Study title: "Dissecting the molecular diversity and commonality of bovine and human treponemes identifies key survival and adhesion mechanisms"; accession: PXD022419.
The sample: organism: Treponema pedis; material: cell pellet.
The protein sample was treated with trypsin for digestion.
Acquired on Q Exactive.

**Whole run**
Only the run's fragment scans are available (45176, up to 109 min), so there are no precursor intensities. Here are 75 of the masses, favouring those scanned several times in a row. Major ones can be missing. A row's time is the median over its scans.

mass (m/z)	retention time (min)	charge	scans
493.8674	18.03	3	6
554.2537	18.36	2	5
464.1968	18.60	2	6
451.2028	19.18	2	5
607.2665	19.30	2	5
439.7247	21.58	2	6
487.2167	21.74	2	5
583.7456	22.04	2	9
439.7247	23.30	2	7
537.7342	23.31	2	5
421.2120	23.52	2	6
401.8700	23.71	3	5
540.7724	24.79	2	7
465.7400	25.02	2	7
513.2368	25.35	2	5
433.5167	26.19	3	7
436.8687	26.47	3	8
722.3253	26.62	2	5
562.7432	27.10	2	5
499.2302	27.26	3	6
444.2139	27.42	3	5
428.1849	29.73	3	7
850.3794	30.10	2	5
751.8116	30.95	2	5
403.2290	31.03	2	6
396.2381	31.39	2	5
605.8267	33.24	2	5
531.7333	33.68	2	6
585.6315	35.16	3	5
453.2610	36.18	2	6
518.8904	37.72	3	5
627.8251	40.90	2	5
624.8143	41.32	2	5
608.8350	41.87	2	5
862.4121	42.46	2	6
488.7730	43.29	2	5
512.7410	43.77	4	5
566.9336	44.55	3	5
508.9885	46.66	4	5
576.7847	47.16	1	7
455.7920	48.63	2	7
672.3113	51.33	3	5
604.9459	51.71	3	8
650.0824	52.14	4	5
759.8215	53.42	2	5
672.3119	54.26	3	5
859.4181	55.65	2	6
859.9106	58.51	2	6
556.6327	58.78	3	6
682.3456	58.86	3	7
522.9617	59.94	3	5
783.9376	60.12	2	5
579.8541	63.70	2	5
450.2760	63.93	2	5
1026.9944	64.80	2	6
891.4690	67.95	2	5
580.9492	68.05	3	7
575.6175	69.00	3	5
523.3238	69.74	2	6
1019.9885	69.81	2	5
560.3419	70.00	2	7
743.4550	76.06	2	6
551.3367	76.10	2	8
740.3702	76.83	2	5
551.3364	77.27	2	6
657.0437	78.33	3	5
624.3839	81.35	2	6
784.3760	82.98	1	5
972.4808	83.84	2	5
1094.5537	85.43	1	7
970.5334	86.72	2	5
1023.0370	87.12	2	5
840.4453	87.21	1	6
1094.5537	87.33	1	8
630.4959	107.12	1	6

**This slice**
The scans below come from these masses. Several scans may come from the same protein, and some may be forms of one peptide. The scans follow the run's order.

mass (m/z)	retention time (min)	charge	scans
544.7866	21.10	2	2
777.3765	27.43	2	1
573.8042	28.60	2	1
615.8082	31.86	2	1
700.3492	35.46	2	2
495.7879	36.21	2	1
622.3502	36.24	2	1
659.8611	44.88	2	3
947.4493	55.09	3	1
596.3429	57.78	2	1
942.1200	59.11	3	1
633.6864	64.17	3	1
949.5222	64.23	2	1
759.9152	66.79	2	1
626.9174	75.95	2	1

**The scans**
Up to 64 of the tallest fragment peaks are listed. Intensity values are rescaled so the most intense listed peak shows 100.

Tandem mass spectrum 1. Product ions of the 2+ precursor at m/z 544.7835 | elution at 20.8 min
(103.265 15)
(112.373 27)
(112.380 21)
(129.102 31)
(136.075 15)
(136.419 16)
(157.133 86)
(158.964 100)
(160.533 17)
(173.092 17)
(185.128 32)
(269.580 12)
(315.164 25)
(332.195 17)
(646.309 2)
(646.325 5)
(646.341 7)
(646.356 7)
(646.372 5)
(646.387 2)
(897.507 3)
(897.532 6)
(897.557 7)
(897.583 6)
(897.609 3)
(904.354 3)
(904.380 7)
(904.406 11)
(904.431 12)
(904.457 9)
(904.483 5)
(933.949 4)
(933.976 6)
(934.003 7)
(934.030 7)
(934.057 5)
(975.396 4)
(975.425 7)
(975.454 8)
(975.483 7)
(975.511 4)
Labelled peaks: 332.20 [y(3)]; 646.36 [y(6)]; 904.43 [y(8)]; 975.48 [y(9)]; 185.13 [b(2)]; 129.10 [y(1)-H2O]; 315.16 [y(3)-NH3]; 157.13 [a(2)]
Candidate: LAEESNIQGK
Est. probability: 0.90
Source protein: Methyl-accepting chemotaxis protein (TPE_0925, S6A3B7, Treponema pedis)

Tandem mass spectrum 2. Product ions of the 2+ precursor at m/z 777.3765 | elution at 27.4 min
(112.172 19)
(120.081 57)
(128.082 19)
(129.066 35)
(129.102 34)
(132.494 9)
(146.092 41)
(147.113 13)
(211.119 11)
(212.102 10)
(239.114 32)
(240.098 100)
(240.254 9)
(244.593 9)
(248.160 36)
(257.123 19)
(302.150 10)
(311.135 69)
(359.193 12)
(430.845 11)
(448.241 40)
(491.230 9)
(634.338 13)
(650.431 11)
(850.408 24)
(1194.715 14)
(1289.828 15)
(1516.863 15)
Labelled peaks: 147.11 [y(1)]; 248.16 [y(2)]; 448.24 [y(4)]; 634.34 [y(6)]; 850.41 [y(8)]; 257.12 [b(2)]; 129.10 [y(1)-H2O]; 359.19 [y(3)-H2O]; 239.11 [b(2)-H2O]; 240.10 [b(2)-NH3]; 311.14 [b(3)-NH3]; 120.08 [F immonium]
Candidate: QQAFTQSESVAETK
Est. probability: 0.90
Source protein: Methyl-accepting chemotaxis protein (TPE_0925, S6A3B7, Treponema pedis)

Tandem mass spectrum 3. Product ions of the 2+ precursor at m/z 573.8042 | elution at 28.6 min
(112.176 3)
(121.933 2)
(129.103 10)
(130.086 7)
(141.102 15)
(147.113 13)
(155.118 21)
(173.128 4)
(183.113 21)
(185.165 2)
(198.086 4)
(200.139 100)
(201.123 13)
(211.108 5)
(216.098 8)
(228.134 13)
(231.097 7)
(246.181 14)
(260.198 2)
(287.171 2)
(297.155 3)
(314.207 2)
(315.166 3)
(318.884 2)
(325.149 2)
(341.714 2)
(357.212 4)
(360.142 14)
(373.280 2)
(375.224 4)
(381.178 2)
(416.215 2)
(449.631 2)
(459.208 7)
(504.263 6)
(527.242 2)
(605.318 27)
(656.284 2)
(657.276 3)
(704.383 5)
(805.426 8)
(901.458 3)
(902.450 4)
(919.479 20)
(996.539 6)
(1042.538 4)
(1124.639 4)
Labelled peaks: 147.11 [y(1)]; 246.18 [y(2)]; 375.22 [y(3)]; 504.26 [y(4)]; 605.32 [y(5)]; 704.38 [y(6)]; 805.43 [y(7)]; 919.48 [y(8)]; 228.13 [b(2)]; 129.10 [y(1)-H2O]; 130.09 [y(1)-NH3]; 357.21 [y(3)-H2O]; 901.46 [y(8)-H2O]; 902.45 [y(8)-NH3]; 211.11 [b(2)-NH3]; 325.15 [b(3)-NH3]; 200.14 [a(2)]; 173.13 [int TV-CO]; 183.11 [int TV-H2O]; 198.09 [int NT-H2O]; 201.12 [int TV]; 216.10 [int NT]; 231.10 [int TE]; 297.16 [int NTV-H2O]; 315.17 [int NTV]; 360.14 [int TEE]; 416.22 [int NTVT]; 459.21 [int VTEE]
Candidate: NINTVTEEVK
Est. probability: 0.99
Source protein: Methyl-accepting chemotaxis protein (TPE_0925, S6A3B7, Treponema pedis)

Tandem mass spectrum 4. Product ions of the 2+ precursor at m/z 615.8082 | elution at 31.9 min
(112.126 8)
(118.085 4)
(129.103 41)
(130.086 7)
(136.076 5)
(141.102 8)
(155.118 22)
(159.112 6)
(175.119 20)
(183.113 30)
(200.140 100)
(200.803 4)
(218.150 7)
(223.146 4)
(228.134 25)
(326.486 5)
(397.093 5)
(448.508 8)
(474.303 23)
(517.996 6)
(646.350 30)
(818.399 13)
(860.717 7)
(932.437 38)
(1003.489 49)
Labelled peaks: 175.12 [y(1)]; 474.30 [y(4)]; 646.35 [y(6)]; 818.40 [y(8)]; 932.44 [y(9)]; 1003.49 [y(10)]; 228.13 [b(2)]; 200.14 [a(2)]
Candidate: NIANGDGDLSVR
Est. probability: 0.99
Source protein: Methyl-accepting chemotaxis protein (TPE_0925, S6A3B7, Treponema pedis)

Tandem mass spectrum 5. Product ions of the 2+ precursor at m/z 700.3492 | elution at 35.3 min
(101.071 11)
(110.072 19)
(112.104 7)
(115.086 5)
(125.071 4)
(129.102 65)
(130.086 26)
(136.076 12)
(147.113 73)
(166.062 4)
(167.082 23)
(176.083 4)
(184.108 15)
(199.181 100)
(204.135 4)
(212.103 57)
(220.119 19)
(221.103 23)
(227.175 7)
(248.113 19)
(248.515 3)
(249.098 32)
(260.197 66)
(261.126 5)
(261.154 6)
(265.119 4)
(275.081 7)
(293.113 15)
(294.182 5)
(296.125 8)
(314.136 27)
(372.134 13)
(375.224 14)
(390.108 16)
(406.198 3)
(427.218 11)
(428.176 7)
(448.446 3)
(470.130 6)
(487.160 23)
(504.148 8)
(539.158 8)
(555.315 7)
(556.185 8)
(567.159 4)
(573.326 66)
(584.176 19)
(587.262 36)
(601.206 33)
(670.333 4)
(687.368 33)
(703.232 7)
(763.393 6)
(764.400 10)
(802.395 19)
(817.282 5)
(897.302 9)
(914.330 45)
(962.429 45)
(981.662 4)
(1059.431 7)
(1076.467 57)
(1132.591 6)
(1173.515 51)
Labelled peaks: 147.11 [y(1)]; 260.20 [y(2)]; 375.22 [y(3)]; 573.33 [y(5)]; 687.37 [y(6)]; 802.40 [y(7)]; 962.43 [y(8)]; 1076.47 [y(9)]; 1173.52 [y(10)]; 587.26 [y(10)++]; 227.18 [b(2)]; 129.10 [y(1)-H2O]; 130.09 [y(1)-NH3]; 555.32 [y(5)-H2O]; 199.18 [a(2)]; 184.11 [int PN-CO]; 212.10 [int PN]; 275.08 [int NC(+57.02)]; 296.13 [int PTD-H2O]; 314.14 [int PTD]; 372.13 [int PNC(+57.02)]; 390.11 [int NC(+57.02)D]; 427.22 [int PTDI]; 428.18 [int DNPT]; 487.16 [int PNC(+57.02)D]; 504.15 [int NC(+57.02)DN]; 601.21 [int PNC(+57.02)DN]
Candidate: LIPNC(+57.02)DNPTDIK
Est. probability: 0.99
Source protein: Uncharacterized protein (TPE_1064, S5ZTV4, Treponema pedis)

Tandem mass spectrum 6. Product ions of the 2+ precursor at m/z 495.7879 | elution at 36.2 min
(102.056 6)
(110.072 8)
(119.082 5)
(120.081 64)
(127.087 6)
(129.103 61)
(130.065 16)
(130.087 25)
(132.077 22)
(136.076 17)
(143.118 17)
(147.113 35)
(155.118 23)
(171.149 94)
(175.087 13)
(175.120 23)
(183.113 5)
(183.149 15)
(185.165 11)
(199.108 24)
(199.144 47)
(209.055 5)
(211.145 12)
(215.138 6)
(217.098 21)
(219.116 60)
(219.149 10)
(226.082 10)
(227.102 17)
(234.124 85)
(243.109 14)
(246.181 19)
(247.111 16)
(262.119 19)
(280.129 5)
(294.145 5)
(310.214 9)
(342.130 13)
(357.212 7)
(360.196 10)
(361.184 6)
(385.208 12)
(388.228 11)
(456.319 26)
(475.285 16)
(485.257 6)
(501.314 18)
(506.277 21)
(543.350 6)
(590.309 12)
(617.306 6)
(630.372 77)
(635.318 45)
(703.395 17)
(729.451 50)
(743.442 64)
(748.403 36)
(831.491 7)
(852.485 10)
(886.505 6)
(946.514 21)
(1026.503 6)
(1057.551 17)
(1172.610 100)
Labelled peaks: 147.11 [y(1)]; 246.18 [y(2)]; 456.32 [y(4)]; 543.35 [y(5)]; 729.45 [y(7)]; 262.12 [b(2)]; 361.18 [b(3)]; 129.10 [y(1)-H2O]; 130.09 [y(1)-NH3]; 234.12 [a(2)]; 310.21 [int PIV]; 385.21 [int SSPI]; 120.08 [F immonium]
Candidate: NFVSSPIVK
Est. probability: 0.99
Source protein: Methyl-accepting chemotaxis protein (TPE_0925, S6A3B7, Treponema pedis)
Another precursor seems to contribute: M(+15.99)VLEIVNR (2+), giving 175.12 [y(1)]; 247.11 [b(2)]; 360.20 [b(3)]; 388.23 [y(3)]; 501.31 [y(4)]; 743.44 [y(6)]

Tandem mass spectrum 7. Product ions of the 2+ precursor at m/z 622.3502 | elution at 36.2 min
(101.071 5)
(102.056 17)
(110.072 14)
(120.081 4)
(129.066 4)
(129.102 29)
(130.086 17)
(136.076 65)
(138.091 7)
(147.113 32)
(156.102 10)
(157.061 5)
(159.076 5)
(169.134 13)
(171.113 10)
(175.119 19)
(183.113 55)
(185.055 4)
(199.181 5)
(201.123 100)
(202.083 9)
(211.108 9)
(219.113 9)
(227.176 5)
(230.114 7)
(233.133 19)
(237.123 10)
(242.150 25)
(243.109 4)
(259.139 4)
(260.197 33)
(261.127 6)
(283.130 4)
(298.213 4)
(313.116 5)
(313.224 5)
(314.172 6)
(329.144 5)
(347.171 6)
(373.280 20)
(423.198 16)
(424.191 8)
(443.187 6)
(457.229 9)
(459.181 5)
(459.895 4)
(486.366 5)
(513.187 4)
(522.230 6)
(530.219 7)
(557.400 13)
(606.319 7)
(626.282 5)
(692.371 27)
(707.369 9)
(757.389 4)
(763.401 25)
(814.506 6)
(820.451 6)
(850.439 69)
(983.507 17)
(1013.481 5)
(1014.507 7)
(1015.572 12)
Labelled peaks: 147.11 [y(1)]; 260.20 [y(2)]; 373.28 [y(3)]; 486.37 [y(4)]; 557.40 [y(5)]; 814.51 [y(7)]; 1015.57 [y(9)]; 129.10 [y(1)-H2O]; 130.09 [y(1)-NH3]; 211.11 [b(2)-H2O]; 102.06 [a(1)]; 201.12 [a(2)]; 298.21 [int AII]; 314.17 [int EAI]; 329.14 [int QEA]; 443.19 [int NQEA]; 459.18 [int SNQE]; 101.07 [Q immonium]
Candidate: EVSNQEAIILK
Est. probability: 0.98
Source protein: Methyl-accepting chemotaxis protein (TPE_0925, S6A3B7, Treponema pedis)

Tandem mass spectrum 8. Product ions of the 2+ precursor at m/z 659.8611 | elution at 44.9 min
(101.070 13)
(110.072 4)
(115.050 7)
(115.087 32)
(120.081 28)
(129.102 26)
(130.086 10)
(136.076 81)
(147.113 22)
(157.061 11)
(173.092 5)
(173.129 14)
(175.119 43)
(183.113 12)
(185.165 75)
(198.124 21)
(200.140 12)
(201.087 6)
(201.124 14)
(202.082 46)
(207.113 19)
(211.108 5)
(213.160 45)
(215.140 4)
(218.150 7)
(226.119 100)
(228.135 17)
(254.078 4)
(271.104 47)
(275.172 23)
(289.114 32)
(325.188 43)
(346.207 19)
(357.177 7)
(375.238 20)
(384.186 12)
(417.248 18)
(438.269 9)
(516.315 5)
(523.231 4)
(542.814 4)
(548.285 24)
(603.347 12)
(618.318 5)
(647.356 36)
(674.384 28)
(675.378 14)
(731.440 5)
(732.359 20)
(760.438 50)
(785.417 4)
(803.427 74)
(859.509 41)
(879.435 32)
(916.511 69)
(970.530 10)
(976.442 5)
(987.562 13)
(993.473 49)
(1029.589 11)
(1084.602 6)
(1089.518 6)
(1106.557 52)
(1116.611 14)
Labelled peaks: 175.12 [y(1)]; 516.32 [y(4)]; 603.35 [y(5)]; 674.38 [y(6)]; 803.43 [y(7)]; 916.51 [y(8)]; 1029.59 [y(9)]; 202.08 [b(2)]; 289.11 [b(3)]; 785.42 [y(7)-H2O]; 271.10 [b(3)-H2O]; 384.19 [b(4)-H2O]
Candidate: SNSLIEASEVIR isolated at M+1
Est. probability: 0.90
Source protein: Methyl-accepting chemotaxis protein (TPE_0925, S6A3B7, Treponema pedis)
Another precursor seems to contribute: YAPQVIVMAAGAK (2+), giving 147.11 [y(1)]; 218.15 [y(2)]; 275.17 [y(3)]; 346.21 [y(4)]; 417.25 [y(5)]; 548.29 [y(6)]; 647.36 [y(7)]; 760.44 [y(8)]; 859.51 [y(9)]; 987.56 [y(10)]

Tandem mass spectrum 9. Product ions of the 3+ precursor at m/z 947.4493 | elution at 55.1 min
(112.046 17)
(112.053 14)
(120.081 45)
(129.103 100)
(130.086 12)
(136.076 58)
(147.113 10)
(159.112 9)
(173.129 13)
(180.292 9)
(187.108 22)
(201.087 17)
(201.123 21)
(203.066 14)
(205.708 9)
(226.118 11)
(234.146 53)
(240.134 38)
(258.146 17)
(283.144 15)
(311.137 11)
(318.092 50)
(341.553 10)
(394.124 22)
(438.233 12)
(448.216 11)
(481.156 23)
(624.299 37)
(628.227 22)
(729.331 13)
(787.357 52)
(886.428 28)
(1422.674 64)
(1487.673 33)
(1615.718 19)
Labelled peaks: 147.11 [y(1)]; 234.15 [y(2)]; 438.23 [y(4)]; 624.30 [y(6)]; 787.36 [y(7)]; 886.43 [y(8)]; 201.12 [b(2)]; 129.10 [y(1)-H2O]; 130.09 [y(1)-NH3]; 173.13 [a(2)]; 240.13 [int SVA-H2O]; 258.15 [int SVA]; 318.09 [int SDD]; 394.12 [int DDY]; 481.16 [int SDDY]; 120.08 [F immonium]; 136.08 [Y immonium]
Candidate: ISDDYFVSVAEKPQM(+15.99)EVVYGEGFSK
Est. probability: 0.90
Source protein: Uncharacterized protein (TPE_1064, S5ZTV4, Treponema pedis)

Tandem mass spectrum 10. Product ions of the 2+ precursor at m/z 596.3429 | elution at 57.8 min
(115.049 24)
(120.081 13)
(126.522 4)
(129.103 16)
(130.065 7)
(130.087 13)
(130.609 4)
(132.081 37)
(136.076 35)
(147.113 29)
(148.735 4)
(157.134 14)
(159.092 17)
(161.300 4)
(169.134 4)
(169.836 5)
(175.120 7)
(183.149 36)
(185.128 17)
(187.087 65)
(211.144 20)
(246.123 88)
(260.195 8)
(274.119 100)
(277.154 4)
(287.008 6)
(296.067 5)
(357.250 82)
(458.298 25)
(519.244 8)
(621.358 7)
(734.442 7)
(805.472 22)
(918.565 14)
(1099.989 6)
Labelled peaks: 147.11 [y(1)]; 260.20 [y(2)]; 357.25 [y(3)]; 458.30 [y(4)]; 621.36 [y(5)]; 734.44 [y(6)]; 805.47 [y(7)]; 918.57 [y(8)]; 274.12 [b(2)]; 129.10 [y(1)-H2O]; 130.09 [y(1)-NH3]; 246.12 [a(2)]; 157.13 [int IA-CO]; 183.15 [int PI-CO]; 185.13 [int IA]; 211.14 [int PI]; 277.15 [int LY]; 136.08 [Y immonium]; 159.09 [W immonium]
Candidate: SWIALYTPIK
Est. probability: 0.99
Source protein: Methyl-accepting chemotaxis protein (TPE_0925, S6A3B7, Treponema pedis)

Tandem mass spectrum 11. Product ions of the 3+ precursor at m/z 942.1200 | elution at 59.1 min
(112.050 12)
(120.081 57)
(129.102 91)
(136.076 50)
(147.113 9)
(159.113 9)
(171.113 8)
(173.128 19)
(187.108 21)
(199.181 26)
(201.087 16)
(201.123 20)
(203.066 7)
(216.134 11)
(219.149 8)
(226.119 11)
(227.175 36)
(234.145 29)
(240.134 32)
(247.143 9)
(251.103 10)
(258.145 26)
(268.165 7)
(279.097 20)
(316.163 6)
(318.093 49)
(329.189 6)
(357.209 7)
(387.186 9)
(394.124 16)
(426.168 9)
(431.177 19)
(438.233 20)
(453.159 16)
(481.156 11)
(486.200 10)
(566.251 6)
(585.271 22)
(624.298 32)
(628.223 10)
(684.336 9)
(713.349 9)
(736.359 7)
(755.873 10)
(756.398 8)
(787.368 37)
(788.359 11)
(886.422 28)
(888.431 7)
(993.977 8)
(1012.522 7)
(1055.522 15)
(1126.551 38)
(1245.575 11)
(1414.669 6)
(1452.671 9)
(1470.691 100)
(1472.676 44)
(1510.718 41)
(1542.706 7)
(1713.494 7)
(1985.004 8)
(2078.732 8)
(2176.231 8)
Relative to scan 9, this peptide measures about 15.99 Da lighter. Shared peaks include scan 9's b(2), y(1), y(2), y(4), y(6), y(7) and y(8).
Labelled peaks: 147.11 [y(1)]; 234.15 [y(2)]; 438.23 [y(4)]; 624.30 [y(6)]; 787.37 [y(7)]; 886.42 [y(8)]; 1245.58 [y(11)]; 1470.69 [y(13)]; 201.12 [b(2)]; 431.18 [b(4)]; 129.10 [y(1)-H2O]; 216.13 [y(2)-H2O]; 1452.67 [y(13)-H2O]; 173.13 [a(2)]; 240.13 [int SVA-H2O]; 258.15 [int SVA]; 318.09 [int SDD]; 387.19 [int SVAE]; 394.12 [int DDY]; 426.17 [int DYF]; 481.16 [int SDDY]; 486.20 [int PQME]; 585.27 [int PQMEV]; 684.34 [int PQMEVV]; 120.08 [F immonium]; 136.08 [Y immonium]
Candidate: ISDDYFVSVAEKPQMEVVYGEGFSK
Est. probability: 0.90
Source protein: Uncharacterized protein (TPE_1064, S5ZTV4, Treponema pedis)

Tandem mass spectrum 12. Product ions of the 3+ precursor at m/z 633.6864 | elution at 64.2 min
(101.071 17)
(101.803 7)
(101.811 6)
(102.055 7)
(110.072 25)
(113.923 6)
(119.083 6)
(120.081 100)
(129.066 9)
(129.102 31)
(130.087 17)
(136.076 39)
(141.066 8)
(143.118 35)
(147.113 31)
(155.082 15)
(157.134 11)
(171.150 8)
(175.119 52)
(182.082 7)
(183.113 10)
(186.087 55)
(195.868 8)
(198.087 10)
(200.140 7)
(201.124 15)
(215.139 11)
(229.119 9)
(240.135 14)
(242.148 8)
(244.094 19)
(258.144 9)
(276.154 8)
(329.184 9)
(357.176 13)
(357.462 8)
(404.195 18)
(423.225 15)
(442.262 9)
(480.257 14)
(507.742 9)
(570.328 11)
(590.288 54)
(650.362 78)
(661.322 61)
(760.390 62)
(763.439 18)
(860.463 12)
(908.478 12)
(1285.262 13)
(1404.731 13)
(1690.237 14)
Labelled peaks: 175.12 [y(1)]; 590.29 [y(6)]; 661.32 [y(7)]; 760.39 [y(8)]; 329.18 [b(3)]; 570.33 [b(5)]; 198.09 [b(2)-H2O]; 908.48 [b(8)-H2O]; 101.07 [a(1)]; 357.18 [int IEN]; 102.06 [E immonium]
Candidate: QSLQIIENIVVAGTGAER isolated at M+1
Est. probability: 0.90
Source protein: Methyl-accepting chemotaxis protein (TPE_0925, S6A3B7, Treponema pedis)

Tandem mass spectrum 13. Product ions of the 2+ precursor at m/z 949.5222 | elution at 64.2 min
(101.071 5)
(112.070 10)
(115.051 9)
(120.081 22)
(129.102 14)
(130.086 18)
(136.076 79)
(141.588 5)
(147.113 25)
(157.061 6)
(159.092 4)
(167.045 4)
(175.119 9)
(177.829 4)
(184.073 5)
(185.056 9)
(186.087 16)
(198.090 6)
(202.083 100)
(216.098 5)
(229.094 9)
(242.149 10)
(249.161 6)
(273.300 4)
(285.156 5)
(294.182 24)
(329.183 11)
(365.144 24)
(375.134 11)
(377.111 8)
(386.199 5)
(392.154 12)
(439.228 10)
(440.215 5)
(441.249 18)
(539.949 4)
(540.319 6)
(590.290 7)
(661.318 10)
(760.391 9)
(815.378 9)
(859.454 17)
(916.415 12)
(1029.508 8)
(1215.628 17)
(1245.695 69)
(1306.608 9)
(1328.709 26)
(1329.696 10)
Labelled peaks: 175.12 [y(1)]; 590.29 [y(6)]; 661.32 [y(7)]; 760.39 [y(8)]; 859.45 [y(9)]; 1215.63 [y(12)]; 1328.71 [y(13)]; 216.10 [b(2)]; 329.18 [b(3)]; 198.09 [b(2)-H2O]; 439.23 [b(4)-H2O]; 440.22 [b(4)-NH3]; 101.07 [a(1)]
Candidate: QSLQIIENIVVAGTGAER
Est. probability: 0.99
Source protein: Methyl-accepting chemotaxis protein (TPE_0925, S6A3B7, Treponema pedis)
Another precursor seems to contribute: SNYLNNYLTC(+57.02)DVFFK (2+), giving 147.11 [y(1)]; 202.08 [b(2)]; 294.18 [y(2)]; 365.14 [b(3)]; 441.25 [y(3)]; 540.32 [y(4)]; 815.38 [y(6)]; 916.42 [y(7)]; 1029.51 [y(8)]; 1306.61 [y(10)]

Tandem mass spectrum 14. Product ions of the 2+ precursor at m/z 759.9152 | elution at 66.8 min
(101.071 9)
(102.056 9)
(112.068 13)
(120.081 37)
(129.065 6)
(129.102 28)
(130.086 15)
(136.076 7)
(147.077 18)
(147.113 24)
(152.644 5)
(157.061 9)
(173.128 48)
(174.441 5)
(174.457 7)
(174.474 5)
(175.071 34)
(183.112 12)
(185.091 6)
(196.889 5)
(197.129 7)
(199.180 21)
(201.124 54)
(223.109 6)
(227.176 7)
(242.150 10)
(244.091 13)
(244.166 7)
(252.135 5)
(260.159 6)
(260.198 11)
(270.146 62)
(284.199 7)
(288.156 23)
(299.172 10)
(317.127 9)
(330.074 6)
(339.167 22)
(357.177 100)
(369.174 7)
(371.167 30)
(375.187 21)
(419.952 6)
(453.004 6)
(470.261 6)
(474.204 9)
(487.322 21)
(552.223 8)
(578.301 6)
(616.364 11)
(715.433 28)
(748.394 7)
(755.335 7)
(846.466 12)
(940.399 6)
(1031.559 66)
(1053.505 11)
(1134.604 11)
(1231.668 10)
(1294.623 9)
Labelled peaks: 147.11 [y(1)]; 260.20 [y(2)]; 487.32 [y(4)]; 616.36 [y(5)]; 715.43 [y(6)]; 846.47 [y(7)]; 1031.56 [y(9)]; 1231.67 [y(11)]; 175.07 [b(2)]; 288.16 [b(3)]; 375.19 [b(4)]; 129.10 [y(1)-H2O]; 130.09 [y(1)-NH3]; 157.06 [b(2)-H2O]; 270.15 [b(3)-H2O]; 357.18 [b(4)-H2O]; 470.26 [b(5)-H2O]; 147.08 [a(2)]; 260.16 [a(3)]; 173.13 [int SI-CO]; 183.11 [int SI-H2O]; 199.18 [int II-CO]; 201.12 [int SI]; 227.18 [int II]; 244.09 [int EN]; 299.17 [int IGQ]; 317.13 [int GQM]; 474.20 [int MVEN]; 101.07 [Q immonium]; 102.06 [E immonium]
Candidate: SSISIGQMVENIIK
Est. probability: 0.99
Source protein: Methyl-accepting chemotaxis protein (TPE_0925, S6A3B7, Treponema pedis)

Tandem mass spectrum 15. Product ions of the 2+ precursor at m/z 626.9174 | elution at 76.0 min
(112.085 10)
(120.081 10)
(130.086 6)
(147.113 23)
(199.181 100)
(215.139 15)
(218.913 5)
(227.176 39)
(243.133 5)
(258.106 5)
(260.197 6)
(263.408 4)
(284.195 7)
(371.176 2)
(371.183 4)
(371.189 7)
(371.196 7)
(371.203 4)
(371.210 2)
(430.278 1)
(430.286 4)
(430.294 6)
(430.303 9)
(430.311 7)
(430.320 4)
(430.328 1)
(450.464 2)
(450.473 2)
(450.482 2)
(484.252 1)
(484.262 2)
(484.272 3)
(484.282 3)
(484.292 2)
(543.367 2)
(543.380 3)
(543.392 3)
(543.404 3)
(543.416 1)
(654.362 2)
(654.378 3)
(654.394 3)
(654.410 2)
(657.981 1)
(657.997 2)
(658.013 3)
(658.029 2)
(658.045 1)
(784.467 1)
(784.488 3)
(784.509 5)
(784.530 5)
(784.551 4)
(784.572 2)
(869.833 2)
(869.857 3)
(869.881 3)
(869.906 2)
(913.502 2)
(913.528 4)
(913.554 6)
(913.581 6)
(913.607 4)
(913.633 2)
Labelled peaks: 147.11 [y(1)]; 260.20 [y(2)]; 430.30 [y(4)]; 543.39 [y(5)]; 784.53 [y(7)]; 913.58 [y(8)]; 227.18 [b(2)]; 130.09 [y(1)-NH3]; 199.18 [a(2)]; 215.14 [int IE-CO]; 243.13 [int IE]; 258.11 [int EQ]; 284.20 [int IIG]; 371.20 [int IEQ]
Candidate: LIIEQIIGLIK
Est. probability: 0.99
Source protein: Methyl-accepting chemotaxis protein (TPE_0925, S6A3B7, Treponema pedis)

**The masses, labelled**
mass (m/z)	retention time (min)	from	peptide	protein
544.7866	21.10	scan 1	LAEESNIQGK	Methyl-accepting chemotaxis protein (S6A3B7)
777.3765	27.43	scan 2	QQAFTQSESVAETK	Methyl-accepting chemotaxis protein (S6A3B7)
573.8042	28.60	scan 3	NINTVTEEVK	Methyl-accepting chemotaxis protein (S6A3B7)
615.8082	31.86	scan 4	NIANGDGDLSVR	Methyl-accepting chemotaxis protein (S6A3B7)
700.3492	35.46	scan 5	LIPNC(+57.02)DNPTDIK	Uncharacterized protein (S5ZTV4)
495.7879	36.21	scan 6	NFVSSPIVK	Methyl-accepting chemotaxis protein (S6A3B7)
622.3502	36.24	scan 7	EVSNQEAIILK	Methyl-accepting chemotaxis protein (S6A3B7)
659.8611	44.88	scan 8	SNSLIEASEVIR isolated at M+1	Methyl-accepting chemotaxis protein (S6A3B7)
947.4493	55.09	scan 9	ISDDYFVSVAEKPQM(+15.99)EVVYGEGFSK	Uncharacterized protein (S5ZTV4)
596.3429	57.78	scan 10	SWIALYTPIK	Methyl-accepting chemotaxis protein (S6A3B7)
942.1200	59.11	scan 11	ISDDYFVSVAEKPQMEVVYGEGFSK	Uncharacterized protein (S5ZTV4)
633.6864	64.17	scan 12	QSLQIIENIVVAGTGAER isolated at M+1	Methyl-accepting chemotaxis protein (S6A3B7)
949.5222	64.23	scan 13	QSLQIIENIVVAGTGAER	Methyl-accepting chemotaxis protein (S6A3B7)
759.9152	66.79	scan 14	SSISIGQMVENIIK	Methyl-accepting chemotaxis protein (S6A3B7)
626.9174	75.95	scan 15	LIIEQIIGLIK	Methyl-accepting chemotaxis protein (S6A3B7)

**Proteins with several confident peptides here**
- Scans 1, 2, 3, 4, 6, 7, 8, 10, 12, 13, 14 and 15: 11 peptides of Methyl-accepting chemotaxis protein (TPE_0925, S6A3B7, Treponema pedis). These scans cover residues 145-153, 263-272, 333-344, 411-435, 451-464, 504-515, 552-561, 569-586, 597-607 and 625-634 of its 705 residues.
- Scans 5, 9 and 11: 2 peptides of Uncharacterized protein (TPE_1064, S5ZTV4, Treponema pedis). These scans cover residues 27-51 and 144-155 of its 173 residues.